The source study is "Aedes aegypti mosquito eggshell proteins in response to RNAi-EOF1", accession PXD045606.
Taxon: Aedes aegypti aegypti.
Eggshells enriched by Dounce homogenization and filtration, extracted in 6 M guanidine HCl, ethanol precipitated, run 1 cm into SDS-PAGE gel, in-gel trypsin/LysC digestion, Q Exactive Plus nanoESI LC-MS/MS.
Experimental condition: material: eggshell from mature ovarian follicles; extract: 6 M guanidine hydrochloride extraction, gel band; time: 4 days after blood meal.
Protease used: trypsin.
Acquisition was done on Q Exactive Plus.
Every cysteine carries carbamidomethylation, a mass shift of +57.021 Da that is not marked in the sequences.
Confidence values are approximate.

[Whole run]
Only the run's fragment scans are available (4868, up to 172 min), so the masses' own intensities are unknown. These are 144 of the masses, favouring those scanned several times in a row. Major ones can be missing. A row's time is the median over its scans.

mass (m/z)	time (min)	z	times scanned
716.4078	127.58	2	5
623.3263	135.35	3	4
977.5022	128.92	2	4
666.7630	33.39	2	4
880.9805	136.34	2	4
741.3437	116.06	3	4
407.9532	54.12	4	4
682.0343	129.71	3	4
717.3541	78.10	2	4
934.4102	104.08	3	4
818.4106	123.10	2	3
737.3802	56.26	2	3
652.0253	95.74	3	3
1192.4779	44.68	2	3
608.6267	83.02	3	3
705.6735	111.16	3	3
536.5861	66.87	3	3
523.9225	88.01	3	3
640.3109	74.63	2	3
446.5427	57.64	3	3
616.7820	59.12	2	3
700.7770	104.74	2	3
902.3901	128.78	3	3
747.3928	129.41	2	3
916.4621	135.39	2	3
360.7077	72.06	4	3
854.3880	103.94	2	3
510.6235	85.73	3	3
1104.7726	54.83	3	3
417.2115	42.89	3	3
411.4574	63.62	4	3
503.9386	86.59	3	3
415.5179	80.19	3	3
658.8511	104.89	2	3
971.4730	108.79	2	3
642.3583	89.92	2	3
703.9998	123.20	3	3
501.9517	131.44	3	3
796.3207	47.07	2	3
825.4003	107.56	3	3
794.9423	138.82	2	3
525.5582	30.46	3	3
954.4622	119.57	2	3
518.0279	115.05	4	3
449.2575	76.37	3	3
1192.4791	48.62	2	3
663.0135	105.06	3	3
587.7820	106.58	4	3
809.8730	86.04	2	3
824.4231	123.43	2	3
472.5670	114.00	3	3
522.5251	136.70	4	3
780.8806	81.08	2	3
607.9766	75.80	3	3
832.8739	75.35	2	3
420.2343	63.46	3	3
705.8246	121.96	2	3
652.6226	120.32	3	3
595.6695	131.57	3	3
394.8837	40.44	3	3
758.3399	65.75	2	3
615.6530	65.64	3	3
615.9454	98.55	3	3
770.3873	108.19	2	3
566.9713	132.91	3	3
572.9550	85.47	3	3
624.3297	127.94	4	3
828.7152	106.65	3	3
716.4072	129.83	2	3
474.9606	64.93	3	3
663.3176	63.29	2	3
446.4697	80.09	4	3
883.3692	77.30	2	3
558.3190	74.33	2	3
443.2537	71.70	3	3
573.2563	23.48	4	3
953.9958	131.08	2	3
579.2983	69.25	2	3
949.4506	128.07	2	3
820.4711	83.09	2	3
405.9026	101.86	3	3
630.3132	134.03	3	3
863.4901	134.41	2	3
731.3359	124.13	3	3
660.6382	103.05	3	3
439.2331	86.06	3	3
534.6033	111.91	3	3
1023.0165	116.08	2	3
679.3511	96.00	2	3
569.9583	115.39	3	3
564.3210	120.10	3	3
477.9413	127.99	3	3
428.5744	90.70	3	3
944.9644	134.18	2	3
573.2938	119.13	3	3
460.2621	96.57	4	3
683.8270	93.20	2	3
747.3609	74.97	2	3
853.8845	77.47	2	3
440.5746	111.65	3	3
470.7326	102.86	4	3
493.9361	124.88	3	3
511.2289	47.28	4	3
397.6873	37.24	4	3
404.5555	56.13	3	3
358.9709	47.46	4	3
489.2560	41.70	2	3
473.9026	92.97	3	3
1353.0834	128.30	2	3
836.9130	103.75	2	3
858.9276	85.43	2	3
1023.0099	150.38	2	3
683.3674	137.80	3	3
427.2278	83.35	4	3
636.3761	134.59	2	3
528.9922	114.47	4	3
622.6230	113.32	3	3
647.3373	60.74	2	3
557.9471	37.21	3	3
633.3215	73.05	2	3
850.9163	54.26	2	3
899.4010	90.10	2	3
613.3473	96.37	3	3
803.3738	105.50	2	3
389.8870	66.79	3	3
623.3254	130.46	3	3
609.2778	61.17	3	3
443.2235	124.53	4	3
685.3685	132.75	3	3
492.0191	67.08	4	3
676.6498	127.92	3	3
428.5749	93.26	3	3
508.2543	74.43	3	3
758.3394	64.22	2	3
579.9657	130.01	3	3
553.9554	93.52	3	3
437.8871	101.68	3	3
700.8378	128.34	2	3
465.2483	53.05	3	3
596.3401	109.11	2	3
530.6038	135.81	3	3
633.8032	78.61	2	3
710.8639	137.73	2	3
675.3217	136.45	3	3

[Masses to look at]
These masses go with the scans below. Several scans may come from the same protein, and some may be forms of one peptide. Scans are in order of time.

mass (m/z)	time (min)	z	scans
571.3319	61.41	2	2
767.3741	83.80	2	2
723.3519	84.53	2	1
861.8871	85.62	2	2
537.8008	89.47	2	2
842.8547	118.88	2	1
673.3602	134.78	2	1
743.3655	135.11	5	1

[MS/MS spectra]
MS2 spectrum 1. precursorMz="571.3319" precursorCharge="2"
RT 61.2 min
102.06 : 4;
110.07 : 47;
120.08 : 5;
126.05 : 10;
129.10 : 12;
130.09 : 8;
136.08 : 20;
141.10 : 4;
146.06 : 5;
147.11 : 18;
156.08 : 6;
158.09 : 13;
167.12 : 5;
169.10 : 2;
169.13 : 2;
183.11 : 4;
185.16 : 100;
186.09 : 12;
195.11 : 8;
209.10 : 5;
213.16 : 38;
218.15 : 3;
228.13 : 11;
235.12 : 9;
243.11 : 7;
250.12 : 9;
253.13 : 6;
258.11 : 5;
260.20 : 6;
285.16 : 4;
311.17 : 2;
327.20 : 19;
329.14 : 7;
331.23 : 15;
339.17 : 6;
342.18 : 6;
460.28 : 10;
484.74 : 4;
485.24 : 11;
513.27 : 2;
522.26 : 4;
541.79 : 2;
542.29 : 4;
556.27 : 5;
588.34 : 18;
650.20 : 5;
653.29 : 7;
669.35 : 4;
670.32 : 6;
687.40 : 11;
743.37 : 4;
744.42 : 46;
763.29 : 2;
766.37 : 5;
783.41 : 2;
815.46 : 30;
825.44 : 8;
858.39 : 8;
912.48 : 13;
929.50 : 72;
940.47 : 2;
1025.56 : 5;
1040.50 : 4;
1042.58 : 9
Identified fragments: 147.11 (y1), 260.20 (y2), 331.23 (y3), 460.28 (y4), 588.34 (y5), 687.40 (y6), 744.42 (y7), 815.46 (y8), 929.50 (y9), 1042.58 (y10), 213.16 (b2), 327.20 (b3), 129.10 (y1-H2O), 130.09 (y1-NH3), 912.48 (y9-NH3), 1025.56 (y10-NH3), 185.16 (a2), 158.09 (internal NA-CO), 186.09 (internal NA), 228.13 (internal LN), 243.11 (internal NAG), 258.11 (internal QE), 285.16 (internal GVQ), 329.14 (internal QEA), 342.18 (internal NAGV), 102.06 (immonium E)
First choice: VLNAGVQEAIK
Reliability: 0.99
Next best: none found
Source protein: AAEL005325-PA (AaeL_AAEL005325, Q17AD1)

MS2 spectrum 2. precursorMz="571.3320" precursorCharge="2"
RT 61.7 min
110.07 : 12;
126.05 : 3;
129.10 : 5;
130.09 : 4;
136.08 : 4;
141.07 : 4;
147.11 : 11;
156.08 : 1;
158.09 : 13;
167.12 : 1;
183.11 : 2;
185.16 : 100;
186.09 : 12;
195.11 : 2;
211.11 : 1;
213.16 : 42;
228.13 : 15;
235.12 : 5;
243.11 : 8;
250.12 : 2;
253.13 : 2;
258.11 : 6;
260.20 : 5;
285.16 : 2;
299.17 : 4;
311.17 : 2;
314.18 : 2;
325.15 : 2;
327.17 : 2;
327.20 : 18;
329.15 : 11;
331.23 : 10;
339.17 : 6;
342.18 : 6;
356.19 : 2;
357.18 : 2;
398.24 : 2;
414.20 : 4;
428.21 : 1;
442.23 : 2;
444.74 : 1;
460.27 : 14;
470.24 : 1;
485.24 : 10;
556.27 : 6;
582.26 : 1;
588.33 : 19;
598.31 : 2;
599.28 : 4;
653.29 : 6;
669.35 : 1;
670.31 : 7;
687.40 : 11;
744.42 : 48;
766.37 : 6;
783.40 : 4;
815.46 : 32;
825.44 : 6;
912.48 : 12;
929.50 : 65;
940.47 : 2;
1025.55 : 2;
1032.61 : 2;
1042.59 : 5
Same precursor as scan 1. Shared peaks include that scan's y3, y4, y5, y6, y7, y8, y9 and y10.
Identified fragments: 147.11 (y1), 260.20 (y2), 331.23 (y3), 460.27 (y4), 588.33 (y5), 687.40 (y6), 744.42 (y7), 815.46 (y8), 929.50 (y9), 1042.59 (y10), 213.16 (b2), 327.20 (b3), 398.24 (b4), 129.10 (y1-H2O), 130.09 (y1-NH3), 912.48 (y9-NH3), 185.16 (a2), 158.09 (internal NA-CO), 186.09 (internal NA), 228.13 (internal LN), 243.11 (internal NAG), 258.11 (internal QE), 285.16 (internal GVQ), 299.17 (internal LNA), 329.15 (internal QEA), 339.17 (internal VQE-H2O), 342.18 (internal NAGV), 356.19 (internal LNAG), 357.18 (internal VQE), 414.20 (internal GVQE), 428.21 (internal VQEA), 442.23 (internal QEAI)
First choice: VLNAGVQEAIK
Reliability: 0.99
Next best: none found
Source protein: AAEL005325-PA (AaeL_AAEL005325, Q17AD1)

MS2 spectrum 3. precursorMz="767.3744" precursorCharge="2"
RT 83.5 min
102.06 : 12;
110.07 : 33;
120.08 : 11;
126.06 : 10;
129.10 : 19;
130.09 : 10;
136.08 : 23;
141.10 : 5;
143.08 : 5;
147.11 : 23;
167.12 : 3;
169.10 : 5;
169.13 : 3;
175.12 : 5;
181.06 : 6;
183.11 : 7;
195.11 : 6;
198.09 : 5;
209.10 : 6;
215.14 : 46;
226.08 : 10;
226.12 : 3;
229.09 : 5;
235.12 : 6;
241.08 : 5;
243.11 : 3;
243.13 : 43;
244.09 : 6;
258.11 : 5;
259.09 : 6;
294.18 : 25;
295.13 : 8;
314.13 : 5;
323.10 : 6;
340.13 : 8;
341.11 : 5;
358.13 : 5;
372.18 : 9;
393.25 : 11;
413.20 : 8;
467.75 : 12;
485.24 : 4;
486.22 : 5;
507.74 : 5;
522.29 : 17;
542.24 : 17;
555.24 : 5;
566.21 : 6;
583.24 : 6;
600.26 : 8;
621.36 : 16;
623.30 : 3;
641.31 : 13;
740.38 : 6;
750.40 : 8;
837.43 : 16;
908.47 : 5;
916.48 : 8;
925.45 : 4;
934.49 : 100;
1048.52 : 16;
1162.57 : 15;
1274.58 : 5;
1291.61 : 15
Identified fragments: 147.11 (y1), 294.18 (y2), 393.25 (y3), 522.29 (y4), 621.36 (y5), 750.40 (y6), 837.43 (y7), 934.49 (y8), 467.75 (y8 2+), 1048.52 (y9), 1162.57 (y10), 1291.61 (y11), 243.13 (b2), 372.18 (b3), 486.22 (b4), 600.26 (b5), 129.10 (y1-H2O), 130.09 (y1-NH3), 916.48 (y8-H2O), 1274.58 (y11-NH3), 583.24 (b5-NH3), 215.14 (a2), 226.08 (internal EN-H2O), 229.09 (internal NN), 241.08 (internal EE-H2O), 244.09 (internal EN), 259.09 (internal EE), 314.13 (internal PSE), 340.13 (internal ENN-H2O), 358.13 (internal ENN), 413.20 (internal PSEV), 542.24 (internal PSEVE), 641.31 (internal PSEVEV), 102.06 (immonium E), 120.08 (immonium F)
First choice: LEENNPSEVEVFK
Reliability: 0.99
Next best: none found
Source protein: Translationally-controlled tumor protein homolog (Tctp, Q1HR79)

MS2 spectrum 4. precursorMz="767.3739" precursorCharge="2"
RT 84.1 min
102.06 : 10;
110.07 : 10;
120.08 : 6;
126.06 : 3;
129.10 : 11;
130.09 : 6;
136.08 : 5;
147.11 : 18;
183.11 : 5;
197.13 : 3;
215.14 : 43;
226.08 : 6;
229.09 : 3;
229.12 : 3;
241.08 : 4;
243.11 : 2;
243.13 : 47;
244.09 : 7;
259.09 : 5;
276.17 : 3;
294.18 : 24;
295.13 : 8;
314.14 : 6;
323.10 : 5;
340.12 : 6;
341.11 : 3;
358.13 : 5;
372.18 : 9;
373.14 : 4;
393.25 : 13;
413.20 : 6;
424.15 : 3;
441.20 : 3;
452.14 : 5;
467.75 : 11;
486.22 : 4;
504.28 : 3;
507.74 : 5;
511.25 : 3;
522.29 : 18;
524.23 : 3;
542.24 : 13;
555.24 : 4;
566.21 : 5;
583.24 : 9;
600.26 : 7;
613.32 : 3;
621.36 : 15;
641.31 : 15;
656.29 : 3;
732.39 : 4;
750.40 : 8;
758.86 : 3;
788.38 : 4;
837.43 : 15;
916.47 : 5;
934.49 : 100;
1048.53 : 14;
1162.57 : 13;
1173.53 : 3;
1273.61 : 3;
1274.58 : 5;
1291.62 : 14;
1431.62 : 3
Same precursor as scan 3. The peaks in common include scan 3's y5, y6, y7, y8, y8 2+, y9, y10 and y11.
Identified fragments: 147.11 (y1), 294.18 (y2), 393.25 (y3), 522.29 (y4), 621.36 (y5), 750.40 (y6), 837.43 (y7), 934.49 (y8), 467.75 (y8 2+), 1048.53 (y9), 1162.57 (y10), 1291.62 (y11), 243.13 (b2), 372.18 (b3), 486.22 (b4), 600.26 (b5), 129.10 (y1-H2O), 130.09 (y1-NH3), 276.17 (y2-H2O), 504.28 (y4-H2O), 732.39 (y6-H2O), 916.47 (y8-H2O), 1273.61 (y11-H2O), 1274.58 (y11-NH3), 583.24 (b5-NH3), 215.14 (a2), 758.86 (precursor-NH3 2+), 226.08 (internal EN-H2O), 229.09 (internal NN), 229.12 (internal EV), 241.08 (internal EE-H2O), 244.09 (internal EN), 259.09 (internal EE), 314.14 (internal PSE), 340.12 (internal ENN-H2O), 358.13 (internal ENN), 373.14 (internal EEN), 413.20 (internal PSEV), 542.24 (internal PSEVE), 641.31 (internal PSEVEV), 102.06 (immonium E), 120.08 (immonium F)
First choice: LEENNPSEVEVFK
Reliability: 0.99
Next best: none found
Source protein: Translationally-controlled tumor protein homolog (Tctp, Q1HR79)

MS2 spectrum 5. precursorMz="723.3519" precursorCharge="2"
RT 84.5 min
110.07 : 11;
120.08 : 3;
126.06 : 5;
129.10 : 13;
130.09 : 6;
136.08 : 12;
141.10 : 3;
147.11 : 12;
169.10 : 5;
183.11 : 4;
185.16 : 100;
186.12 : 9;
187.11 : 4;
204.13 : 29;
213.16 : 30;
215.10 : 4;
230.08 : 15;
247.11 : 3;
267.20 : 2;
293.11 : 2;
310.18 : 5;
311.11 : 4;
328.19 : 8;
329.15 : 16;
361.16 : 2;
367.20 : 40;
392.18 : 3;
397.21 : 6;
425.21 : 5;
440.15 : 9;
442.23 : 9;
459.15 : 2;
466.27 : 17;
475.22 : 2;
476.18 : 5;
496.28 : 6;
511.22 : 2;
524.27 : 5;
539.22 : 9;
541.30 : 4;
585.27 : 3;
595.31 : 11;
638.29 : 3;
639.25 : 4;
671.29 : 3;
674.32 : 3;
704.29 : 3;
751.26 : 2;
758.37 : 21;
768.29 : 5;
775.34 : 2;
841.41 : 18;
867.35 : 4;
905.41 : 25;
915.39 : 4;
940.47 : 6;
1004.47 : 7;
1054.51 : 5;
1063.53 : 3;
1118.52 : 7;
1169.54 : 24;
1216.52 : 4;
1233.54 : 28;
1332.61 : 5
Identified fragments: 147.11 (y1), 204.13 (y2), 367.20 (y3), 466.27 (y4), 595.31 (y5), 758.37 (y6), 905.41 (y7), 1004.47 (y8), 1118.52 (y9), 1233.54 (y10), 1332.61 (y11), 213.16 (b2), 328.19 (b3), 442.23 (b4), 541.30 (b5), 129.10 (y1-H2O), 130.09 (y1-NH3), 186.12 (y2-H2O), 187.11 (y2-NH3), 841.41 (y7-CH4SO), 940.47 (y8-CH4SO), 1169.54 (y10-CH4SO), 1216.52 (y10-NH3), 310.18 (b3-H2O), 425.21 (b4-NH3), 524.27 (b5-NH3), 185.16 (a2), 215.10 (internal VD), 230.08 (internal DN), 247.11 (internal VM(ox)), 293.11 (internal YE), 311.11 (internal M(ox)Y), 329.15 (internal VDN), 361.16 (internal NVM(ox)), 392.18 (internal YEV), 440.15 (internal M(ox)YE), 476.18 (internal DNVM(ox)), 539.22 (internal VM(ox)YE), 136.08 (immonium Y)
First choice: LVDNVM(ox)YEVYGK
Reliability: 0.99
Next best: none found
Source protein: Translationally-controlled tumor protein homolog (Tctp, Q1HR79)

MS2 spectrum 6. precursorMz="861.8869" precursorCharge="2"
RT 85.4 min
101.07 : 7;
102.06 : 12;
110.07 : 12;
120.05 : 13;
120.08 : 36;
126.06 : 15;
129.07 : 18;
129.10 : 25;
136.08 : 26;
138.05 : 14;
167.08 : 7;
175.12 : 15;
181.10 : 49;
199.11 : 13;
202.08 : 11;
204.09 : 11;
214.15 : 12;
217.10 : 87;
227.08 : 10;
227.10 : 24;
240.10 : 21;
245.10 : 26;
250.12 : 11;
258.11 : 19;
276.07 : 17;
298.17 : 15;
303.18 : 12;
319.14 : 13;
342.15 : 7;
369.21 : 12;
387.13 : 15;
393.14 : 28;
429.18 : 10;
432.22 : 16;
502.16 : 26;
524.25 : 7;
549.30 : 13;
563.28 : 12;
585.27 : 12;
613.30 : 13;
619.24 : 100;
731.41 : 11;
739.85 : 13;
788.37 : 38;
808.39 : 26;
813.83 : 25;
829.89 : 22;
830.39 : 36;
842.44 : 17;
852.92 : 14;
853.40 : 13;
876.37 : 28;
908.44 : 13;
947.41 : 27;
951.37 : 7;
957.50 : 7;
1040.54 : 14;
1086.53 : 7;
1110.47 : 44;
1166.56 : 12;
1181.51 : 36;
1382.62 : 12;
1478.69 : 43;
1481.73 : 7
Identified fragments: 393.14 (y3), 619.24 (y5), 876.37 (y7), 947.41 (y8), 1110.47 (y9), 1181.51 (y10), 1478.69 (y13), 739.85 (y13 2+), 788.37 (y14 2+), 245.10 (b2), 342.15 (b3), 429.18 (b4), 613.30 (b6), 181.10 (b2-CH4SO), 227.08 (b2-H2O), 524.25 (b5-H2O), 549.30 (b6-CH4SO), 1040.54 (b10-CH4SO), 1086.53 (b10-H2O), 120.05 (a1), 217.10 (a2), 829.89 (precursor-CH4SO 2+), 199.11 (internal EP-CO), 227.10 (internal EP), 276.07 (internal CD), 298.17 (internal PSL), 369.21 (internal PSLA), 387.13 (internal PEC), 502.16 (internal PECD), 102.06 (immonium E), 136.08 (immonium Y), 830.39 (precursor-CH4SO 2+ isotope)
First choice: M(ox)PPSLAYAKEPECDV
Reliability: 0.99
Next best: none found
Source protein: AAEL005325-PA (AaeL_AAEL005325, Q17AD1)

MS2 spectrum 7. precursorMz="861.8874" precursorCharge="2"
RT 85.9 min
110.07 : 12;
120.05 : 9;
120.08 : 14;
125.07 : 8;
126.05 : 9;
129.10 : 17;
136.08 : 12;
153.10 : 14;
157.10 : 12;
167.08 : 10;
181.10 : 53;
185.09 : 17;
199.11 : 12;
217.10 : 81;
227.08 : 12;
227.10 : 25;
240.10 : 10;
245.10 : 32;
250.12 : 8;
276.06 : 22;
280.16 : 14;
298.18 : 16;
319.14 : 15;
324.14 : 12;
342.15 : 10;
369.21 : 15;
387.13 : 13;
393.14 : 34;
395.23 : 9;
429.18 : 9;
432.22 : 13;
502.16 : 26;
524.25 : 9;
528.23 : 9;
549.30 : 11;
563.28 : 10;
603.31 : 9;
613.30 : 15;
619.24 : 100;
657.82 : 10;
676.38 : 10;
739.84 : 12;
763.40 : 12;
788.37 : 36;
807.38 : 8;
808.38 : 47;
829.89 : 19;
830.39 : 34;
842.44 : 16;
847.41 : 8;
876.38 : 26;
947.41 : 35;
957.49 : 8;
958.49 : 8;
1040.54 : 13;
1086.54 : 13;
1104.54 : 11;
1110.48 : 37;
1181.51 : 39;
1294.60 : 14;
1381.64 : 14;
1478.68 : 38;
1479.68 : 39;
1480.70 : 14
The same precursor as scan 6. Recurring here: that scan's y3, y5, y7, y8, y9, y10, y13 and y14 2+.
Identified fragments: 393.14 (y3), 619.24 (y5), 876.38 (y7), 947.41 (y8), 1110.48 (y9), 1181.51 (y10), 1294.60 (y11), 1381.64 (y12), 1478.68 (y13), 788.37 (y14 2+), 245.10 (b2), 342.15 (b3), 429.18 (b4), 613.30 (b6), 847.41 (b8), 1104.54 (b10), 181.10 (b2-CH4SO), 227.08 (b2-H2O), 324.14 (b3-H2O), 524.25 (b5-H2O), 549.30 (b6-CH4SO), 957.49 (b9-H2O), 1040.54 (b10-CH4SO), 1086.54 (b10-H2O), 120.05 (a1), 217.10 (a2), 829.89 (precursor-CH4SO 2+), 157.10 (internal PS-CO), 167.08 (internal PS-H2O), 185.09 (internal PS), 199.11 (internal EP-CO), 227.10 (internal EP), 276.06 (internal CD), 280.16 (internal PSL-H2O), 298.18 (internal PSL), 369.21 (internal PSLA), 387.13 (internal PEC), 395.23 (internal PPSL), 502.16 (internal PECD), 603.31 (internal PSLAYA), 136.08 (immonium Y), 830.39 (precursor-CH4SO 2+ isotope), 1479.68 (y13 isotope)
First choice: M(ox)PPSLAYAKEPECDV
Reliability: 0.99
Next best: none found
Source protein: AAEL005325-PA (AaeL_AAEL005325, Q17AD1)

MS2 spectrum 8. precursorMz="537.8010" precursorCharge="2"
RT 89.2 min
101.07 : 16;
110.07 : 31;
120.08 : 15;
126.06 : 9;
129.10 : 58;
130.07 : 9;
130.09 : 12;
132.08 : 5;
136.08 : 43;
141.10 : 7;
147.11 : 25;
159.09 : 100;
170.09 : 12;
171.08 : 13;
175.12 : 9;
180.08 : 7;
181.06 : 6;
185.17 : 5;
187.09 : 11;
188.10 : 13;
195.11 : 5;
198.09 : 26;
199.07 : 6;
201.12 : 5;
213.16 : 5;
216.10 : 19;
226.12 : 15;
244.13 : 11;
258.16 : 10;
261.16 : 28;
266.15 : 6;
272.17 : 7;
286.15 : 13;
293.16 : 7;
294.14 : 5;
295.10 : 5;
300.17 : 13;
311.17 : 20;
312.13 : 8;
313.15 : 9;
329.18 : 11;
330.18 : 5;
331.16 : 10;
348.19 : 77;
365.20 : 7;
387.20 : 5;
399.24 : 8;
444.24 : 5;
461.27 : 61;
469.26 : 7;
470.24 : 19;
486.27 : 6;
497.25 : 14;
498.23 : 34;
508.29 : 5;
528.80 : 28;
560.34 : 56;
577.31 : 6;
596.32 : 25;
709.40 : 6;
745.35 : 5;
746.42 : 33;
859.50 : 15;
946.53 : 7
Identified fragments: 147.11 (y1), 261.16 (y2), 348.19 (y3), 461.27 (y4), 560.34 (y5), 746.42 (y6), 859.50 (y7), 946.53 (y8), 216.10 (b2), 329.18 (b3), 129.10 (y1-H2O), 130.09 (y1-NH3), 244.13 (y2-NH3), 330.18 (y3-H2O), 331.16 (y3-NH3), 444.24 (y4-NH3), 365.20 (y6-NH3 2+), 198.09 (b2-H2O), 199.07 (b2-NH3), 311.17 (b3-H2O), 497.25 (b4-H2O), 498.23 (b4-NH3), 596.32 (b5-H2O), 709.40 (b6-H2O), 101.07 (a1), 188.10 (a2), 528.80 (precursor-H2O 2+), 185.17 (internal VI-CO), 201.12 (internal SL), 213.16 (internal VI), 258.16 (internal WV-CO), 272.17 (internal LW-CO), 286.15 (internal WV), 300.17 (internal LW), 387.20 (internal SLW), 399.24 (internal LWV), 486.27 (internal SLWV), 159.09 (immonium W)
First choice: QSLWVISNK
Reliability: 0.99
Next best: none found
Source protein: AAEL005325-PA (AaeL_AAEL005325, Q17AD1)

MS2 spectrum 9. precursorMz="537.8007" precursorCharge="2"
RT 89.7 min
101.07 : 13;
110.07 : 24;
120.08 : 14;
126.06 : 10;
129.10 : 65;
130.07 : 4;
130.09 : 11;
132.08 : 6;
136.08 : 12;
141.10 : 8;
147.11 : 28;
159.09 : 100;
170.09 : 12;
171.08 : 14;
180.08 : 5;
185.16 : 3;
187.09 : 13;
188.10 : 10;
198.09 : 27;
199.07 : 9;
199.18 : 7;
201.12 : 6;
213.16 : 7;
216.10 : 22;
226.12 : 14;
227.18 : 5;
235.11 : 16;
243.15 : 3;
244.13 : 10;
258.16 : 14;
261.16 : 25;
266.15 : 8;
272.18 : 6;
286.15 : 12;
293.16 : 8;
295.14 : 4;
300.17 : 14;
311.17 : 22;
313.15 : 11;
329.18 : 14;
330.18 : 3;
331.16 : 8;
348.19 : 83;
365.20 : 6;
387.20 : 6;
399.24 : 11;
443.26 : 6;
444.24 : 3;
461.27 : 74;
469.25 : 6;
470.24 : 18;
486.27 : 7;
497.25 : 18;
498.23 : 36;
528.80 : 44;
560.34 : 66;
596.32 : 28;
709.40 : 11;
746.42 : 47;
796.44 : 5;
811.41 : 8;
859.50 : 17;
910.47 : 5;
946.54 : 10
The same precursor as scan 8. Recurring here: scan 8's y1, y2, y3, y4, y5, y6, y7 and y8.
Identified fragments: 147.11 (y1), 261.16 (y2), 348.19 (y3), 461.27 (y4), 560.34 (y5), 746.42 (y6), 859.50 (y7), 946.54 (y8), 216.10 (b2), 329.18 (b3), 129.10 (y1-H2O), 130.09 (y1-NH3), 243.15 (y2-H2O), 244.13 (y2-NH3), 330.18 (y3-H2O), 331.16 (y3-NH3), 443.26 (y4-H2O), 444.24 (y4-NH3), 365.20 (y6-NH3 2+), 198.09 (b2-H2O), 199.07 (b2-NH3), 311.17 (b3-H2O), 497.25 (b4-H2O), 498.23 (b4-NH3), 596.32 (b5-H2O), 709.40 (b6-H2O), 796.44 (b7-H2O), 910.47 (b8-H2O), 101.07 (a1), 188.10 (a2), 528.80 (precursor-H2O 2+), 185.16 (internal VI-CO), 201.12 (internal SL), 213.16 (internal VI), 258.16 (internal WV-CO), 272.18 (internal LW-CO), 286.15 (internal WV), 300.17 (internal LW), 387.20 (internal SLW), 399.24 (internal LWV), 486.27 (internal SLWV), 159.09 (immonium W)
First choice: QSLWVISNK
Reliability: 0.99
Next best: none found
Source protein: AAEL005325-PA (AaeL_AAEL005325, Q17AD1)

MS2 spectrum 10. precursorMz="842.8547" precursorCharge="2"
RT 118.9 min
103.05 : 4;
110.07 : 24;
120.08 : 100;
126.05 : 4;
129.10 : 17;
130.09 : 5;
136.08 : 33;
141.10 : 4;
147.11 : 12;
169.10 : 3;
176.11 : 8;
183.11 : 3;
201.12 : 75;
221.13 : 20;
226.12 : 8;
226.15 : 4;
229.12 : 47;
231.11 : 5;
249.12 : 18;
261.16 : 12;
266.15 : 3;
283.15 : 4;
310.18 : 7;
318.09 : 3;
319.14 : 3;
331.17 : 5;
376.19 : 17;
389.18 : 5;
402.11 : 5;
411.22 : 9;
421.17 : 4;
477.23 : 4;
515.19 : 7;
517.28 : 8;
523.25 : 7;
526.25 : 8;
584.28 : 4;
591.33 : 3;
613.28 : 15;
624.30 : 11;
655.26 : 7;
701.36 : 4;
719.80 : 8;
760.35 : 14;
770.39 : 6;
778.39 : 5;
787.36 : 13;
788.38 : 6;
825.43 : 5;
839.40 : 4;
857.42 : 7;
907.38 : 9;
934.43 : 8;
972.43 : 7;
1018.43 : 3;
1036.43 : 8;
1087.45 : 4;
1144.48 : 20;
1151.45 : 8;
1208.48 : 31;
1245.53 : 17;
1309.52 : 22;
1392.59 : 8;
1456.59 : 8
Identified fragments: 147.11 (y1), 310.18 (y2), 411.22 (y3), 526.25 (y4), 613.28 (y5), 760.35 (y6), 907.38 (y7), 1036.43 (y8), 1151.45 (y9), 1208.48 (y10), 1309.52 (y11), 655.26 (y11 2+), 1456.59 (y12), 229.12 (b2), 376.19 (b3), 477.23 (b4), 129.10 (y1-H2O), 130.09 (y1-NH3), 972.43 (y8-CH4SO), 1087.45 (y9-CH4SO), 1144.48 (y10-CH4SO), 1245.53 (y11-CH4SO), 1392.59 (y12-CH4SO), 719.80 (y12-H2O 2+), 201.12 (a2), 221.13 (internal FT-CO), 231.11 (internal FT-H2O), 249.12 (internal FT), 421.17 (internal FTGD), 120.08 (immonium F), 136.08 (immonium Y)
First choice: DIFTGDEM(ox)FSDTYK
Reliability: 0.99
Next best: none found
Source protein: Translationally-controlled tumor protein homolog (Tctp, Q1HR79)

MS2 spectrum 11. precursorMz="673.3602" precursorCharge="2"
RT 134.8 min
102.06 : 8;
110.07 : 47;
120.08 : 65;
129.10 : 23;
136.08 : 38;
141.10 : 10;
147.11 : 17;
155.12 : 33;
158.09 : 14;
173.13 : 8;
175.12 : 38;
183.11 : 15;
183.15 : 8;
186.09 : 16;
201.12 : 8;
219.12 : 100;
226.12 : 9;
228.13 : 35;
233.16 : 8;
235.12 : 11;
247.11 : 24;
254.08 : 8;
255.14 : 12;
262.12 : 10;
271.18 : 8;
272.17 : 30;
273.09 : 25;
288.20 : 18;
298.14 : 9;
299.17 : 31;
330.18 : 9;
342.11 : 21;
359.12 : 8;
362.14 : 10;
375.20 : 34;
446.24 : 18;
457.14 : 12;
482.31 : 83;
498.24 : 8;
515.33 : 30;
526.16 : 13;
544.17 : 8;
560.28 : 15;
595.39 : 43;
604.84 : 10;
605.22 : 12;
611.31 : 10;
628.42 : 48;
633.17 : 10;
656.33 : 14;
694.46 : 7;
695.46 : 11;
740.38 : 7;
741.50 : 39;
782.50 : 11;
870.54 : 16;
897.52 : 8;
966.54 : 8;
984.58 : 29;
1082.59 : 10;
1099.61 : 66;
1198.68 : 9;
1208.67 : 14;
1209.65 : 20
Identified fragments: 175.12 (y1), 288.20 (y2), 515.33 (y4), 628.42 (y5), 741.50 (y6), 870.54 (y7), 984.58 (y8), 1099.61 (y9), 1198.68 (y10), 247.11 (b2), 362.14 (b3), 605.22 (b5), 158.09 (y1-NH3), 271.18 (y2-NH3), 1082.59 (y9-NH3), 183.11 (b2-CH4SO), 298.14 (b3-CH4SO), 219.12 (a2), 359.12 (internal DNE), 102.06 (immonium E)
First choice: M(ox)VDNEILNILR
Reliability: 0.99
Next best: none found
Source protein: NADH dehydrogenase [ubiquinone] 1 beta subcomplex subunit 10 (AAEL801244, A0A1S4F006)

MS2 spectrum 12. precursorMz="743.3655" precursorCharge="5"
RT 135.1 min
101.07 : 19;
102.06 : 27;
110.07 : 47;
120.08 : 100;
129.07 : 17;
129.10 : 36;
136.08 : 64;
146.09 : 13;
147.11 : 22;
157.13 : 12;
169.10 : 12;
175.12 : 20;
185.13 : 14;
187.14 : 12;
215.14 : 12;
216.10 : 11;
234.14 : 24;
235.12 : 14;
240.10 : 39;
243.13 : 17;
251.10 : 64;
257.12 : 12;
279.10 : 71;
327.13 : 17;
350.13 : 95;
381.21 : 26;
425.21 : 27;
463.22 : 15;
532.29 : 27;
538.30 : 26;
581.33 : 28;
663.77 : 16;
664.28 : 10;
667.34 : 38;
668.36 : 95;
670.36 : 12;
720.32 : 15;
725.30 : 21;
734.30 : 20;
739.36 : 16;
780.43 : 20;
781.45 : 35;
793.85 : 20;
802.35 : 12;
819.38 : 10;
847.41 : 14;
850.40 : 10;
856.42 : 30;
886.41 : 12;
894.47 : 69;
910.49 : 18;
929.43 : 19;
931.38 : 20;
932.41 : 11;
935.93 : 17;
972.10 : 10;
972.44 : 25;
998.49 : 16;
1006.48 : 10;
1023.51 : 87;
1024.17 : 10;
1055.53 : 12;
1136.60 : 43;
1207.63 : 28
Identified fragments: 175.12 (y1), 739.36 (b14 2+), 101.07 (immonium Q), 102.06 (immonium E), 110.07 (immonium H), 136.08 (immonium Y)
First choice: TSSPDAYTVAPIHHHVELLDQCVQLINSEWPR
Reliability: 0.60
Next best: none found
Source protein: Uncharacterized protein (5565333, A0A6I8TP83), if the peptide is right
Looks chimeric with: DYALENLELSYR [z=2] - 279.10 (b2), 350.13 (b3), 425.21 (y3), 463.22 (b4), 538.30 (y4), 667.34 (y5), 780.43 (y6), 819.38 (b7), 894.47 (y7), 1023.51 (y8), 1136.60 (y9), 1207.63 (y10)

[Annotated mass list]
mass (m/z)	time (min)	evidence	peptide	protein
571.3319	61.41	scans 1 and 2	VLNAGVQEAIK	AAEL005325-PA (Q17AD1)
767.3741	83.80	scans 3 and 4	LEENNPSEVEVFK	Tctp
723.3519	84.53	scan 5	LVDNVM(ox)YEVYGK	Tctp
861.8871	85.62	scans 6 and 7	M(ox)PPSLAYAKEPECDV	AAEL005325-PA (Q17AD1)
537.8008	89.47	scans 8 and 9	QSLWVISNK	AAEL005325-PA (Q17AD1)
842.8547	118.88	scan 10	DIFTGDEM(ox)FSDTYK	Tctp
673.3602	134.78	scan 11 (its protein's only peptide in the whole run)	M(ox)VDNEILNILR	NADH dehydrogenase [ubiquinone] 1 beta subcomplex subunit 10 (A0A1S4F006) (rests on one peptide)
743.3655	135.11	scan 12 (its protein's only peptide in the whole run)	TSSPDAYTVAPIHHHVELLDQCVQLINSEWPR (uncertain)	Uncharacterized protein (A0A6I8TP83), if the peptide is right (rests on one peptide)

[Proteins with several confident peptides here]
- Scans 1, 2, 6, 7, 8 and 9: 3 peptides of AAEL005325-PA (AaeL_AAEL005325, Q17AD1). These scans cover residues 427-435, 453-463 and 471-485 of its 485 residues.
- Scans 3, 4, 5 and 10: 3 peptides of Translationally-controlled tumor protein homolog (Tctp, Q1HR79). These scans cover residues 6-19, 22-33 and 100-112 of its 171 residues.